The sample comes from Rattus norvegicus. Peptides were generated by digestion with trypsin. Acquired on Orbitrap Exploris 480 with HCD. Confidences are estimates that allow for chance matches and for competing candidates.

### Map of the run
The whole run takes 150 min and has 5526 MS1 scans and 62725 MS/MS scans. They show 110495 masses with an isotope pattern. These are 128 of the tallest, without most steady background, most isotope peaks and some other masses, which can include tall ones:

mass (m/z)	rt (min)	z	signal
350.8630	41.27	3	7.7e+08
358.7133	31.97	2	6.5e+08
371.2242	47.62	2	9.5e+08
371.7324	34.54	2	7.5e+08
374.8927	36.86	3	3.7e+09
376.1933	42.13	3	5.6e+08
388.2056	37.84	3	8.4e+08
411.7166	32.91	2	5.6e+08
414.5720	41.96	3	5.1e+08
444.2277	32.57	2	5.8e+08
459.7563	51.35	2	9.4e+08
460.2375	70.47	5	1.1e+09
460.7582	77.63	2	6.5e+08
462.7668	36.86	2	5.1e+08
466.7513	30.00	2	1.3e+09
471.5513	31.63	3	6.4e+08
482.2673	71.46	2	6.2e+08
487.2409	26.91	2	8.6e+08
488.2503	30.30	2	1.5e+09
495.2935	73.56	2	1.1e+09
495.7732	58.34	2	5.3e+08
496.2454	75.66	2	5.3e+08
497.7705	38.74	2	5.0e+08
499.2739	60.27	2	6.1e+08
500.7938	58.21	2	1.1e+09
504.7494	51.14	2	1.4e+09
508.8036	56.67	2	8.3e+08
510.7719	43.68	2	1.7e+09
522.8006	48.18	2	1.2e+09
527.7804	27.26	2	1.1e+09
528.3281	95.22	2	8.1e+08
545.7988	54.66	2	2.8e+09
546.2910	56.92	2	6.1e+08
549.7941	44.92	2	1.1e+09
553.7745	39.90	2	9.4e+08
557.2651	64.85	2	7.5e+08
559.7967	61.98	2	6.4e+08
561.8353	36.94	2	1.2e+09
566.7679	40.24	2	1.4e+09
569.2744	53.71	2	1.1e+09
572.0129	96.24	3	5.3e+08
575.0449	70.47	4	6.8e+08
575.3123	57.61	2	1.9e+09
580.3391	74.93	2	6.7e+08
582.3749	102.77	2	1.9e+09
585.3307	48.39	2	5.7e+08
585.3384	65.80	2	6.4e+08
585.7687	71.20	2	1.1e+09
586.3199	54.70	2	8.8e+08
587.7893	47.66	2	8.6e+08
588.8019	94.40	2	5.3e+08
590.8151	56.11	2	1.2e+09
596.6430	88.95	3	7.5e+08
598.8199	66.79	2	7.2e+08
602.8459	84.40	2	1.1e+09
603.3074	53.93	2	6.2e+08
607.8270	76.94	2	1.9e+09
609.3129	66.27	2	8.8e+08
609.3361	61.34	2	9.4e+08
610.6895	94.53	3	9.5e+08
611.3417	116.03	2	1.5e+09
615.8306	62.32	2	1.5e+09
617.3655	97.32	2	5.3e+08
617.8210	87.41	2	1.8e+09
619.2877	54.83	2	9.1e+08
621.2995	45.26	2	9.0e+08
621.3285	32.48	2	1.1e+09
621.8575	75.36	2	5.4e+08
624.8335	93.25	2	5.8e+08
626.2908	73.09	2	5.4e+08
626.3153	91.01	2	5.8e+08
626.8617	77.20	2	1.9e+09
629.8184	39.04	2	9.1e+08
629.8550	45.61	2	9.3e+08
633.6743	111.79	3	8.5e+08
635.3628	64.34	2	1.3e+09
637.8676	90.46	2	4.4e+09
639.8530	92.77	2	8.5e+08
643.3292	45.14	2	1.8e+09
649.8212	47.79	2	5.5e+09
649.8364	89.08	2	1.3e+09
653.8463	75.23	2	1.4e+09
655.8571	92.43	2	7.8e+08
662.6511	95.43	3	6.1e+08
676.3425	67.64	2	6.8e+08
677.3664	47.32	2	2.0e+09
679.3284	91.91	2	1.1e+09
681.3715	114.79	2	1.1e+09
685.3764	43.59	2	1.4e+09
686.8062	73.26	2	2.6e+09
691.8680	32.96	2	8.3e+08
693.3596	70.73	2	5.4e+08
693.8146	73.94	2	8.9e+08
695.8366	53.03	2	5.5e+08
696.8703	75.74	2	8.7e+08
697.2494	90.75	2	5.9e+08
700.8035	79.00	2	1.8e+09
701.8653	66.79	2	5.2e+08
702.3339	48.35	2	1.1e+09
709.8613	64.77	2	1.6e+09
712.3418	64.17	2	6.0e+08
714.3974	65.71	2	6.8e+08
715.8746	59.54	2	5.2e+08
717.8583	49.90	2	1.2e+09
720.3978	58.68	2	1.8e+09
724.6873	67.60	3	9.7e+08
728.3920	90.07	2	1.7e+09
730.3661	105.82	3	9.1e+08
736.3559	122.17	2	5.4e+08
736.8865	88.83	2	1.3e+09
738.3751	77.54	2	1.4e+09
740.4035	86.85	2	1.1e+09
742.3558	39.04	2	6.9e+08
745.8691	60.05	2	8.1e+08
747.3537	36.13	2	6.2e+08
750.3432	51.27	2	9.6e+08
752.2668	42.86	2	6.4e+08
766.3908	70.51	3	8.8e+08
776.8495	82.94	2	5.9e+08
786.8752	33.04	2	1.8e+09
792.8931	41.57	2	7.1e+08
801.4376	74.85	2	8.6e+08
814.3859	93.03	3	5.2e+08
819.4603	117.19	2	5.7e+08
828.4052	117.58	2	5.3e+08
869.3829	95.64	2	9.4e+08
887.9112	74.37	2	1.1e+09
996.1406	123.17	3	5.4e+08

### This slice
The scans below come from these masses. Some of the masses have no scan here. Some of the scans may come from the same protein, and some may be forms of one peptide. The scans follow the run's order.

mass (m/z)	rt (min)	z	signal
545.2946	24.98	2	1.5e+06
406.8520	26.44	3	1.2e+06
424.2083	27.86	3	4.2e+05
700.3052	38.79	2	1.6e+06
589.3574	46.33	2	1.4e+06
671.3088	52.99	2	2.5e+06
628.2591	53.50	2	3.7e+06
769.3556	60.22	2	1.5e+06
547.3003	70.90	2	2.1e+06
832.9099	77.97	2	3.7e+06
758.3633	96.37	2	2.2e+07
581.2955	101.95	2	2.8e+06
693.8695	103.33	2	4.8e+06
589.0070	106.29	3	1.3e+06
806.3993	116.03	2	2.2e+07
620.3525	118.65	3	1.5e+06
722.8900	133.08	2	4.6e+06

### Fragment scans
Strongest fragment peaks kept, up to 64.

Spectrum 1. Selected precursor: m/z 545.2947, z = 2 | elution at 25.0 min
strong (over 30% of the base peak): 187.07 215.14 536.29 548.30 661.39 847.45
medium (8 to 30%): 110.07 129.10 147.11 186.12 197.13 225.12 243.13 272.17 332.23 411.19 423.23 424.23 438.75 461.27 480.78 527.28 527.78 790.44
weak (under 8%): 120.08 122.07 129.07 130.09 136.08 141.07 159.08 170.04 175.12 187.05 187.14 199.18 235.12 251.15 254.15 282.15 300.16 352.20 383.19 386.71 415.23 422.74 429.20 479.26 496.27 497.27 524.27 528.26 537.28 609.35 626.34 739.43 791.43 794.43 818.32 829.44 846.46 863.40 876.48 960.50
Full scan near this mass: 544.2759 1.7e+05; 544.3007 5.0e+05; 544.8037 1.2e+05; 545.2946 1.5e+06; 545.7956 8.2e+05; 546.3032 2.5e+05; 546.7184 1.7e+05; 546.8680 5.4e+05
Sequence: ELGELSEGKK (99%)
From: 15-oxoprostaglandin 13-reductase (Ptgr3, D4A264)
Assignments: 847.45 (y8), 215.14 (a2), 536.29 (precursor-H2O 2+), 661.39 (y6), 548.30 (y5), 187.07 (internal GE), 424.23 (y8 2+), 225.12 (b2-H2O), 129.10 (y1-H2O), 147.11 (y1), 411.19 (b4-H2O), 243.13 (b2), 461.27 (y4), 332.23 (y3), 790.44 (y7), 186.12 (internal GK), 130.09 (y1-NH3), 159.08 (internal GE-CO), 829.44 (y8-H2O), 300.16 (b3), 415.23 (y8-H2O 2+), 386.71 (y7-H2O 2+), 429.20 (b4), 282.15 (b3-H2O), 524.27 (b5-H2O)

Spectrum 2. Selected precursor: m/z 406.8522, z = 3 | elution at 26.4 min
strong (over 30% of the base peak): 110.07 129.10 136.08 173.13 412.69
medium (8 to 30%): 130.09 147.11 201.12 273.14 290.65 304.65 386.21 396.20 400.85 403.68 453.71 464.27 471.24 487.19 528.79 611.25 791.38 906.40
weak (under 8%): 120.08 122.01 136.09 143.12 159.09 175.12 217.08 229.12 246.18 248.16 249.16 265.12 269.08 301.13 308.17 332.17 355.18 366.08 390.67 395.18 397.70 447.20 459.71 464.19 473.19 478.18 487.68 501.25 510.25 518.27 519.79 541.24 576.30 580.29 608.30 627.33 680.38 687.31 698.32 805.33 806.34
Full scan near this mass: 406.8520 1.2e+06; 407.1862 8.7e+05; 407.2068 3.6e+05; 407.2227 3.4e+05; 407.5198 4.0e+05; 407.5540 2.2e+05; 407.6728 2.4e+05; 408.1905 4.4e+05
Sequence: HYLGHTDC[Methylthio]VK (99%)
From: Echinoderm microtubule-associated protein-like 4 (Eml4, A0A0G2K2Z0)
Assignments: 110.07 (immonium H), 136.08 (immonium Y), 412.69 (b7 2+), 129.10 (y1-H2O), 147.11 (y1), 130.09 (y1-NH3), 471.24 (b4), 403.68 (b7-H2O 2+), 400.85 (precursor-H2O 3+), 386.21 (a3), 487.19 (b8 2+), 611.25 (y5), 273.14 (a2), 304.65 (b5 2+), 396.20 (b3-H2O), 301.13 (b2), 805.33 (y7), 478.18 (b8-H2O 2+), 366.08 (internal TDC[Methylthio]), 395.18 (y3), 459.71 (y8 2+), 355.18 (b6 2+), 217.08 (internal TD), 246.18 (y2), 608.30 (b5), 308.17 (internal LGH), 541.24 (y9 2+), 806.34 (b7-H2O)

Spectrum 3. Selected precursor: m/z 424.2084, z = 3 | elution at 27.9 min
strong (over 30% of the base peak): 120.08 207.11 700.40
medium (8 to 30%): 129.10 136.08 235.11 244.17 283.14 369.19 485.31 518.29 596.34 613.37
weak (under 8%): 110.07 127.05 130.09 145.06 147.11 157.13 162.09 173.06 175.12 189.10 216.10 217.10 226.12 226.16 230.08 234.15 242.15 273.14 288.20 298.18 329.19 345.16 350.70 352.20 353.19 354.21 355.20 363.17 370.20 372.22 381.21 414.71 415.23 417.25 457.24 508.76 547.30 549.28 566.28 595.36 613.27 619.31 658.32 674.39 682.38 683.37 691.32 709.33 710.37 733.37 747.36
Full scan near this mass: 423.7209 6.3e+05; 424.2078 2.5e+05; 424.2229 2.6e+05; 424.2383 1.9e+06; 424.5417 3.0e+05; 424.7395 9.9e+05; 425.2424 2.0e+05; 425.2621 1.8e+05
Sequence: ETRPEGGYFSK (90%)
From: Paralemmin A kinase anchor protein (Pakap, A0A8I6A5A3)
Assignments: 120.08 (immonium F), 129.10 (y1-H2O), 136.08 (immonium Y), 369.19 (b3-H2O), 147.11 (y1), 381.21 (y3), 234.15 (y2), 130.09 (y1-NH3), 658.32 (y6), 709.33 (b7-H2O)
Looks chimeric with: GDGVTEIR (2+), giving 173.06 (b2), 175.12 (y1), 230.08 (b3), 288.20 (y2), 417.25 (y3), 518.29 (y4), 674.39 (y6)

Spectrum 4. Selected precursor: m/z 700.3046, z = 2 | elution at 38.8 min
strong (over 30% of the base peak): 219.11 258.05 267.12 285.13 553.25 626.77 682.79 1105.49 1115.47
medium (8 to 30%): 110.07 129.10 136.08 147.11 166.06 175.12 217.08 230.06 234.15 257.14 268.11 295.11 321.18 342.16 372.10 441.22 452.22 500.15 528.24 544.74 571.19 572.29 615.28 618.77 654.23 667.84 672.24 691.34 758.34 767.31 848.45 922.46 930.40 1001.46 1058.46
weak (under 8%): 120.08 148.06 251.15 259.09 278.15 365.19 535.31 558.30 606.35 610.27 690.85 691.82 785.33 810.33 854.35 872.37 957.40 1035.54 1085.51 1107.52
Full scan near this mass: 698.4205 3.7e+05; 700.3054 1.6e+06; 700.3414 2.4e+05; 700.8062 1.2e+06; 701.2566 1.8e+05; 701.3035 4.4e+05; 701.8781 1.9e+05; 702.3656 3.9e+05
Sequence: FHGGAGDADFSYR (99%)
From: Chloride channel CLIC-like protein 1 (Clcc1, Q9WU61)
Assignments: 1115.47 (y11), 285.13 (b2), 626.77 (y12 2+), 110.07 (immonium H), 136.08 (immonium Y), 257.14 (a2), 572.29 (y4), 1058.46 (y10), 758.34 (y6), 342.16 (b3), 175.12 (y1), 930.40 (y8), 120.08 (immonium F), 957.40 (b10-H2O)

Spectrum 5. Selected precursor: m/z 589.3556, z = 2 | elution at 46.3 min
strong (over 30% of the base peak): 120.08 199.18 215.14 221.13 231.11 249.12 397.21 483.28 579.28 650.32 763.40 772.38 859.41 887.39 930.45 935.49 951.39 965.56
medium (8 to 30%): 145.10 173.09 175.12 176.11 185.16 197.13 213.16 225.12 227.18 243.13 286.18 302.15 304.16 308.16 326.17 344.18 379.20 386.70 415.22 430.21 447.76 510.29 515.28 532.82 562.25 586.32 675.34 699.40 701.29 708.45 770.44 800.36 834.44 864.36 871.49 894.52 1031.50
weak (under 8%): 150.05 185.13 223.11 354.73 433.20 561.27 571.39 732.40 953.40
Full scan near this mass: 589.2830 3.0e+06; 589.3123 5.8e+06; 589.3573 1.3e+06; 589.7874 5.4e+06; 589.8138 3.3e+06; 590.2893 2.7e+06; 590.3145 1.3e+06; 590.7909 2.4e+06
Sequence: LVAGEHGLIIR (75%) or something unlisted (25%)
From: Nardilysin (Nrdc, P47245), if the peptide is right
Assignments: 483.28 (y9 2+), 965.56 (y9), 185.16 (a2), 175.12 (y1), 213.16 (b2), 708.45 (y6), 447.76 (y8 2+), 894.52 (y8), 304.16 (b6 2+), 532.82 (y10 2+), 354.73 (y6 2+), 571.39 (y5)
Looks chimeric with: EITALAPSTM[Oxidation]K (2+), giving 243.13 (b2), 344.18 (b3), 415.22 (b4), 579.28 (y5), 650.32 (y6), 763.40 (y7), 834.44 (y8), 935.49 (y9), 1031.50 (b10)

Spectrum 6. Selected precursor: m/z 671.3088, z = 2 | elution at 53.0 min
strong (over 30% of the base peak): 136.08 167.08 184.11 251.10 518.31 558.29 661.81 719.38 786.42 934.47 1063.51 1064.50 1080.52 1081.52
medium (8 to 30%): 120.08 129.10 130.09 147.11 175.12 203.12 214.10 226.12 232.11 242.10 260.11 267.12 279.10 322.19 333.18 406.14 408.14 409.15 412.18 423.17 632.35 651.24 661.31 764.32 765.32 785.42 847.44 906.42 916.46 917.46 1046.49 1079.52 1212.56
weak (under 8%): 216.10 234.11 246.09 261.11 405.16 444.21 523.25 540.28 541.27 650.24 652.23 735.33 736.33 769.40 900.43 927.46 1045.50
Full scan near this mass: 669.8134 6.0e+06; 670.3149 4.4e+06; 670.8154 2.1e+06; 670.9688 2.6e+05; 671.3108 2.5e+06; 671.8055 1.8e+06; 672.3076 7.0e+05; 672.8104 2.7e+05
Sequence: DYESQSNPVFR (99%)
From: Chloride channel CLIC-like protein 1 (Clcc1, Q9WU61)
Assignments: 136.08 (immonium Y), 251.10 (a2), 934.47 (y8), 719.38 (y6), 518.31 (y4), 1063.51 (y9), 279.10 (b2), 847.44 (y7), 408.14 (b3), 120.08 (immonium F), 916.46 (y8-H2O), 632.35 (y5), 175.12 (y1), 322.19 (y2), 1046.49 (y9-NH3), 1045.50 (y9-H2O)
Looks chimeric with: QMYMNLPQGEK (2+), giving 147.11 (y1), 260.11 (b2), 333.18 (y3), 423.17 (b3), 558.29 (y5), 785.42 (y7), 1079.52 (y9)

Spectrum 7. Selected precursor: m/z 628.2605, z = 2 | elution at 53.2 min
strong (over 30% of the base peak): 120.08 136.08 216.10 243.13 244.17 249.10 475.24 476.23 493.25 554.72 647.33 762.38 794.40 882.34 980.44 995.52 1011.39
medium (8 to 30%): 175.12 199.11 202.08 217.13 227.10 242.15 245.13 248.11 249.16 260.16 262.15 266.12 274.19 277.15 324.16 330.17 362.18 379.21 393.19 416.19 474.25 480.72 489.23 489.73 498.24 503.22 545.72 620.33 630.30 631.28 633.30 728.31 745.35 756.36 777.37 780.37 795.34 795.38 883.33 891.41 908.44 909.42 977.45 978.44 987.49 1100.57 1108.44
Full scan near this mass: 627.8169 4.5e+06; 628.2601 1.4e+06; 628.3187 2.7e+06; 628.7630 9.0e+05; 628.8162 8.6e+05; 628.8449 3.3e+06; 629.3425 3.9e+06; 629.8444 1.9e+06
Sequence: FPESC[Methylthio]QDEVR (99%)
From: Clustered mitochondria protein homolog (Cluh, A0A0U1RRV5)
Assignments: 554.72 (y9 2+), 120.08 (immonium F), 1011.39 (y8), 882.34 (y7), 217.13 (a2), 175.12 (y1), 245.13 (b2), 1108.44 (y9), 274.19 (y2), 545.72 (y9-H2O 2+)
Looks chimeric with: QHLNPGFNSQL (2+), giving 260.16 (y2), 266.12 (b2), 379.21 (b3), 493.25 (b4), 647.33 (b6), 762.38 (y7), 794.40 (b7), 908.44 (b8)

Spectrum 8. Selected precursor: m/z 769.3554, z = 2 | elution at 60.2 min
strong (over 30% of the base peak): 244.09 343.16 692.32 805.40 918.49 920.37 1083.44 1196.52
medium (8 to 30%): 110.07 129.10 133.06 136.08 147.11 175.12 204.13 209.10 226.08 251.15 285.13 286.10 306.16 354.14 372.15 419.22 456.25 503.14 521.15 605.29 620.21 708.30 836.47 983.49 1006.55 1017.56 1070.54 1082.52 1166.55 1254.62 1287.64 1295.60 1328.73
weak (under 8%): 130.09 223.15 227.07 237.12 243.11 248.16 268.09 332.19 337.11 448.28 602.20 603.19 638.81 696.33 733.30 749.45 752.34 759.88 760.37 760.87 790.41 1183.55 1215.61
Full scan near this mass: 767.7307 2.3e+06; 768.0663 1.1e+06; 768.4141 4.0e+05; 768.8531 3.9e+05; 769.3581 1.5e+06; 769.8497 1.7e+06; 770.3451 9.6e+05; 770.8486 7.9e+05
Sequence: ENQC[Methylthio]VIISGESGAGK (99%)
From: Unconventional myosin-Ie (Myo1e, Q63356)
Assignments: 244.09 (b2), 918.49 (y10), 805.40 (y9), 692.32 (y8), 1166.55 (y12), 354.14 (b3-H2O), 1017.56 (y11), 605.29 (y7), 503.14 (b4-H2O), 226.08 (b2-H2O), 372.15 (b3), 419.22 (y5), 147.11 (y1), 129.10 (y1-H2O), 521.15 (b4), 204.13 (y2), 243.11 (internal NQ), 227.07 (b2-NH3), 602.20 (b5-H2O), 332.19 (y4), 603.19 (b5-NH3), 130.09 (y1-NH3), 733.30 (b6), 638.81 (y13-H2O 2+)

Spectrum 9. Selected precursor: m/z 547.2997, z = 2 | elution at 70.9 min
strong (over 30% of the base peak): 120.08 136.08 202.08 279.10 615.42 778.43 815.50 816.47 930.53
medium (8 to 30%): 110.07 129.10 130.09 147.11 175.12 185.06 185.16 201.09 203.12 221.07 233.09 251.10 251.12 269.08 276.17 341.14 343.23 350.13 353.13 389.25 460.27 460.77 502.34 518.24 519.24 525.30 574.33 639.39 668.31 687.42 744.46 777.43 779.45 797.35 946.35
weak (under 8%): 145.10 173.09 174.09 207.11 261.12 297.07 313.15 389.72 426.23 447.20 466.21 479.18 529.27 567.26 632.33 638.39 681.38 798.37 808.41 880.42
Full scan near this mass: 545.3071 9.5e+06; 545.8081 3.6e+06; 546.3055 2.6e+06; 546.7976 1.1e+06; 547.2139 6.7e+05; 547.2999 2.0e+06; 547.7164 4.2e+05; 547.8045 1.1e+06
Sequence: YDAEILLTR (99%)
From: Chloride channel CLIC-like protein 1 (Clcc1, Q9WU61)
Assignments: 136.08 (immonium Y), 815.50 (y7), 279.10 (b2), 930.53 (y8), 615.42 (y5), 502.34 (y4), 744.46 (y6), 251.10 (a2), 175.12 (y1), 389.25 (y3), 350.13 (b3), 276.17 (y2), 479.18 (b4)
Looks chimeric with: FC[Methylthio]ETTIGC[Methylthio]K (2+), giving 147.11 (y1), 297.07 (b2), 353.13 (y3), 466.21 (y4), 567.26 (y5), 668.31 (y6), 797.35 (y7), 946.35 (y8)

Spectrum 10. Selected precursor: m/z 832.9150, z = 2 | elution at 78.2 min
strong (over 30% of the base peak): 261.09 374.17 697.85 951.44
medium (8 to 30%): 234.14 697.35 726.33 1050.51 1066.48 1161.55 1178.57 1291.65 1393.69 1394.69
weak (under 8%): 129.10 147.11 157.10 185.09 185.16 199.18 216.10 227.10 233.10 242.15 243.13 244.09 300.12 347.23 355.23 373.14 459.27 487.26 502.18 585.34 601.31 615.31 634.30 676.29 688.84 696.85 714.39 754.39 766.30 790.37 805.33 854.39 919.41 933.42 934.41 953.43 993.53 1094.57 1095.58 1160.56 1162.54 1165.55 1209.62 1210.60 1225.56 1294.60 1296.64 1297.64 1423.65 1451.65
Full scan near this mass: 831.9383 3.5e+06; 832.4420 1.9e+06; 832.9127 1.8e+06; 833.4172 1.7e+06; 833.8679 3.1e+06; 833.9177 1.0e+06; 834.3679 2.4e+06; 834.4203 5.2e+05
Sequence: MEIIQVPGYTQEEK (99%)
From: Lon protease homolog 2, peroxisomal (Lonp2, Q3MIB4)
Assignments: 951.44 (y8), 261.09 (b2), 374.17 (b3), 1050.51 (y9), 1178.57 (y10), 1161.55 (y10-NH3), 1291.65 (y11), 242.15 (internal IQ), 487.26 (b4), 615.31 (b5), 355.23 (internal IIQ), 129.10 (y1-H2O), 147.11 (y1), 1160.56 (y10-H2O), 714.39 (b6), 233.10 (a2), 854.39 (y7), 676.29 (internal PGYTQE), 634.30 (y5), 243.13 (internal EI), 934.41 (y8-NH3), 459.27 (a4)

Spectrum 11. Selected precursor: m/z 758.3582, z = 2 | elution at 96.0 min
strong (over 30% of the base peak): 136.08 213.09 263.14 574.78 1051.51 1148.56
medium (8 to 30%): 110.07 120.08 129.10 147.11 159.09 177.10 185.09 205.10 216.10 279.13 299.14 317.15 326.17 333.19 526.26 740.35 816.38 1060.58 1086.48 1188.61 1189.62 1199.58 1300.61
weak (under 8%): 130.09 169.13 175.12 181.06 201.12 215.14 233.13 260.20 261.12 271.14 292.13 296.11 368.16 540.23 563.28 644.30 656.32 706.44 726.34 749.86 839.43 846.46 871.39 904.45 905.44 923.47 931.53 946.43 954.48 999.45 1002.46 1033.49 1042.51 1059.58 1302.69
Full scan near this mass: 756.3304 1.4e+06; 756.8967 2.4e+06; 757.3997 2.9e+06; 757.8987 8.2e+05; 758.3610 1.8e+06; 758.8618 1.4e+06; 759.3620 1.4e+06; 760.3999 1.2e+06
Sequence: SQTLSQMTVMLC[Methylthio]K (99%)
From: Family with sequence similarity 114, member A2 (Fam114a2, A0ABK0LAK6)
Assignments: 216.10 (b2), 1086.48 (y9), 147.11 (y1), 129.10 (y1-H2O), 1300.61 (y11), 299.14 (b3-H2O), 317.15 (b3), 740.35 (y6), 1199.58 (y10), 540.23 (y4), 871.39 (y7), 130.09 (y1-NH3), 999.45 (y8), 296.11 (y2)
Looks chimeric with: GFYPPDIYTEWK (2+), giving 205.10 (b2), 333.19 (y2), 368.16 (b3), 563.28 (y4), 726.34 (y5), 839.43 (y6), 1051.51 (y8), 1148.56 (y9)

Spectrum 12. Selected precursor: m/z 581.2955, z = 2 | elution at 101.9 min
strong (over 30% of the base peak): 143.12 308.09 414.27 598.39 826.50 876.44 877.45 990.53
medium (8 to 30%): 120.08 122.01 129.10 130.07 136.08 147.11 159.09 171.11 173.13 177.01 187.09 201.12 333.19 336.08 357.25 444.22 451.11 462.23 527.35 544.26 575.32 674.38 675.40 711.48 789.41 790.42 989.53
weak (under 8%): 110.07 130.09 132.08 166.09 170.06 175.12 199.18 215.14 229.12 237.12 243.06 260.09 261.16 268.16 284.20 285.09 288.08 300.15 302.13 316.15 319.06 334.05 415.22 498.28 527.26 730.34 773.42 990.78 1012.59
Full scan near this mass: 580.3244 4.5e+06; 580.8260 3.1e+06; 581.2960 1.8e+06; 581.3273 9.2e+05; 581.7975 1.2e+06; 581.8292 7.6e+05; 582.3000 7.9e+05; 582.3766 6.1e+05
Sequence: C[Methylthio]WDIALGPLK (99%)
From: ER membrane protein complex subunit 4 (Emc4, A6HP48)
Assignments: 826.50 (y8), 308.09 (a2), 598.39 (y6), 414.27 (y4), 711.48 (y7), 451.11 (b3), 336.08 (b2), 527.35 (y5), 147.11 (y1), 129.10 (y1-H2O), 357.25 (y3), 159.09 (immonium W), 122.01 (a1), 498.28 (y9-NH3 2+), 130.09 (y1-NH3), 1012.59 (y9), 300.15 (internal DIA), 268.16 (internal LGP)
Looks chimeric with: GIISDVLEWK (2+), giving 171.11 (b2), 284.20 (b3), 333.19 (y2), 462.23 (y3), 575.32 (y4), 674.38 (y5), 789.41 (y6), 876.44 (y7), 989.53 (y8)

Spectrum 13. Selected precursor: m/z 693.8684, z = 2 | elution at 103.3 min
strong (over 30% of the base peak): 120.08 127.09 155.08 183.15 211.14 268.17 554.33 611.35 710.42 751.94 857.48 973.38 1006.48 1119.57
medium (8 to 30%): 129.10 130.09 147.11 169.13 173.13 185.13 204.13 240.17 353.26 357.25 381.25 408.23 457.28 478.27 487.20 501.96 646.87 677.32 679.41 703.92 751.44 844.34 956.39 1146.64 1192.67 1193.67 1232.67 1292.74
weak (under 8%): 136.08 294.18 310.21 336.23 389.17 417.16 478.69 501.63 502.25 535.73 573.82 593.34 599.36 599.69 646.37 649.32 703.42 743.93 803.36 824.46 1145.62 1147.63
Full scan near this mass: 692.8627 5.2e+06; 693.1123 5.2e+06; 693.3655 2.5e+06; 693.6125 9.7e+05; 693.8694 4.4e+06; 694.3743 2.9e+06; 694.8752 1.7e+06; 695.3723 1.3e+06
Sequence: GPILC[Methylthio]FVGPPGVGK (99%)
From: Lon protease homolog 2, peroxisomal (Lonp2, Q3MIB4)
Assignments: 611.35 (y7), 1006.48 (y10), 155.08 (b2), 554.33 (y6), 268.17 (b3), 120.08 (immonium F), 183.15 (internal PI-CO), 1119.57 (y11), 857.48 (y9), 710.42 (y8), 211.14 (internal PI), 127.09 (a2), 240.17 (a3), 353.26 (a4), 147.11 (y1), 204.13 (y2), 408.23 (internal PPGVG), 381.25 (b4), 129.10 (y1-H2O), 130.09 (y1-NH3), 677.32 (b6), 649.32 (a6)

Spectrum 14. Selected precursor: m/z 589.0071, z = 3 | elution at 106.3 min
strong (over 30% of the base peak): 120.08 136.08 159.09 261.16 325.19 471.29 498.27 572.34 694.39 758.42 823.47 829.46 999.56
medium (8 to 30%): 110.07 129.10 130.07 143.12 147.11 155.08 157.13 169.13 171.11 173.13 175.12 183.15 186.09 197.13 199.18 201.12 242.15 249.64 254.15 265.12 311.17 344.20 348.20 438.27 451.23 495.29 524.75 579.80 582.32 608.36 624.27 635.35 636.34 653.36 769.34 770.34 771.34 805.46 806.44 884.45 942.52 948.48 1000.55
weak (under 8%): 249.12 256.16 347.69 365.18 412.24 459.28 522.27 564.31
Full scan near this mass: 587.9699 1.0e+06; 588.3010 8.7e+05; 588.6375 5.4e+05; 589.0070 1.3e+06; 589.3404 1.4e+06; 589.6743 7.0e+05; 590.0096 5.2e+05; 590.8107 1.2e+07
Sequence: LSQPGVAIGLAWTPLGGK (99%)
From: Lon protease homolog 2, peroxisomal (Lonp2, Q3MIB4)
Assignments: 471.29 (y5), 758.42 (y7), 829.46 (y8), 572.34 (y6), 159.09 (immonium W), 498.27 (internal WTPL), 823.47 (b9), 999.56 (y10), 325.19 (internal PGVA), 261.16 (y3), 653.36 (b7), 129.10 (y1-H2O), 201.12 (b2), 171.11 (internal VA), 143.12 (internal VA-CO), 582.32 (b6), 147.11 (y1), 254.15 (internal PGV), 805.46 (b9-H2O), 635.35 (b7-H2O), 242.15 (internal AIG), 806.44 (b9-NH3), 311.17 (b3-H2O), 636.34 (b7-NH3), 155.08 (internal PG), 173.13 (a2), 564.31 (b6-H2O)

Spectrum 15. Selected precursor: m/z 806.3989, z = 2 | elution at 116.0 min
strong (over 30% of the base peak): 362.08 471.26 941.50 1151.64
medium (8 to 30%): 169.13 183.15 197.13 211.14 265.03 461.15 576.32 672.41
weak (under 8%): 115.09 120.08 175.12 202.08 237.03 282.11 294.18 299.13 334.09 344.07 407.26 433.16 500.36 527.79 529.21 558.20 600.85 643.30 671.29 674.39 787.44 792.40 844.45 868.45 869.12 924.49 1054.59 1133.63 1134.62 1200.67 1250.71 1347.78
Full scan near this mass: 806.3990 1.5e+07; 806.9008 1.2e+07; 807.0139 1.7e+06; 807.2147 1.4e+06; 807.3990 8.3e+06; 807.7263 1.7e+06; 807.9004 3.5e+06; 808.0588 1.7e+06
Sequence: DC[Methylthio]PVPLPGDGDLLVR (99%)
From: 15-oxoprostaglandin 13-reductase (Ptgr3, D4A264)
Assignments: 1151.64 (y11), 941.50 (y9), 362.08 (b3), 471.26 (y9 2+), 169.13 (internal PV-CO), 183.15 (internal PL-CO), 211.14 (internal PL), 576.32 (y11 2+), 197.13 (internal PV), 672.41 (y6), 461.15 (b4), 265.03 (b2), 433.16 (a4), 500.36 (y4), 1054.59 (y10), 844.45 (y8), 334.09 (a3), 1250.71 (y12), 558.20 (b5), 237.03 (a2), 407.26 (internal PVPL), 175.12 (y1), 674.39 (y13 2+), 294.18 (internal PVP), 1134.62 (y11-NH3), 1133.63 (y11-H2O), 643.30 (a6), 344.07 (b3-H2O), 527.79 (y10 2+), 671.29 (b6), 924.49 (y9-NH3)

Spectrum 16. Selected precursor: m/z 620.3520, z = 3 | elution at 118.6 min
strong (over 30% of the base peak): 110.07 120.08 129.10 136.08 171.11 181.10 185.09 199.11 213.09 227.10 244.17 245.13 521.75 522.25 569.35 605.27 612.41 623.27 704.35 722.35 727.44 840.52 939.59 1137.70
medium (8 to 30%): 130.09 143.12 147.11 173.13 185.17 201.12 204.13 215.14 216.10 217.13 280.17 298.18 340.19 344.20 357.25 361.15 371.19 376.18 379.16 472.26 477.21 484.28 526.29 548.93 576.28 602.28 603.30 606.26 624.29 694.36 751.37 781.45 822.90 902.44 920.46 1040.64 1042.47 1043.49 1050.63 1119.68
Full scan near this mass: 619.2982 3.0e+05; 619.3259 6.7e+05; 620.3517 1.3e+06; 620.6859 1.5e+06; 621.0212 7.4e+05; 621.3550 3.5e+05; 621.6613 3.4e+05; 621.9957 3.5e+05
Sequence: QSYPFVPTVLDGVVLPK (99%)
From: Carboxylesterase 1E (Ces1e, Q63108)
Assignments: 244.17 (y2), 840.52 (y8), 727.44 (y7), 120.08 (immonium F), 136.08 (immonium Y), 704.35 (b6-H2O), 569.35 (y11 2+), 612.41 (y6), 722.35 (b6), 199.11 (internal PT), 245.13 (internal PF), 181.10 (internal PT-H2O), 171.11 (internal PT-CO), 605.27 (b5-H2O), 1137.70 (y11), 939.59 (y9), 129.10 (y1-H2O), 1040.64 (y10), 344.20 (internal PFV), 147.11 (y1), 361.15 (b3-H2O), 357.25 (y3), 1119.68 (y11-H2O), 298.18 (internal VPT), 280.17 (internal VPT-H2O), 379.16 (b3), 606.26 (b5-NH3), 201.12 (internal TV), 173.13 (internal TV-CO), 920.46 (b8), 216.10 (b2), 371.19 (internal DGVV), 217.13 (internal PF-CO), 694.36 (a6), 902.44 (b8-H2O), 130.09 (y1-NH3)

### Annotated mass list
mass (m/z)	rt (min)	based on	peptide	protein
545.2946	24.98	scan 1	ELGELSEGKK	Ptgr3
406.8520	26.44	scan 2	HYLGHTDC[Methylthio]VK	Eml4
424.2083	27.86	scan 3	ETRPEGGYFSK	Pakap
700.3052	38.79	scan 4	FHGGAGDADFSYR	Clcc1
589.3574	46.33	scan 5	LVAGEHGLIIR (uncertain)	Nrdc, if the peptide is right
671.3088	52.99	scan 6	DYESQSNPVFR	Clcc1
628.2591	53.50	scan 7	FPESC[Methylthio]QDEVR	Cluh
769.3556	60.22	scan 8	ENQC[Methylthio]VIISGESGAGK	Myo1e
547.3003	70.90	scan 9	YDAEILLTR	Clcc1
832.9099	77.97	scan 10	MEIIQVPGYTQEEK	Lonp2
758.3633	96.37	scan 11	SQTLSQMTVMLC[Methylthio]K	Fam114a2
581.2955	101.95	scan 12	C[Methylthio]WDIALGPLK	Emc4
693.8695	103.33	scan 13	GPILC[Methylthio]FVGPPGVGK	Lonp2
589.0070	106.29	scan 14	LSQPGVAIGLAWTPLGGK	Lonp2
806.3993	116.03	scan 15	DC[Methylthio]PVPLPGDGDLLVR	Ptgr3
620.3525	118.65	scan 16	QSYPFVPTVLDGVVLPK	Ces1e
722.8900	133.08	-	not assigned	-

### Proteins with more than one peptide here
- Scans 1 and 15: 2 peptides of 15-oxoprostaglandin 13-reductase (Ptgr3, D4A264). These scans cover residues 54-68 and 166-175 of its 377 residues.
- Scans 4, 6 and 9: 3 peptides of Chloride channel CLIC-like protein 1 (Clcc1, Q9WU61). These scans cover residues 88-98, 123-131 and 389-401 of its 541 residues.
- Scans 10, 13 and 14: 3 peptides of Lon protease homolog 2, peroxisomal (Lonp2, Q3MIB4). These scans cover residues 368-381, 505-518 and 651-668 of its 852 residues.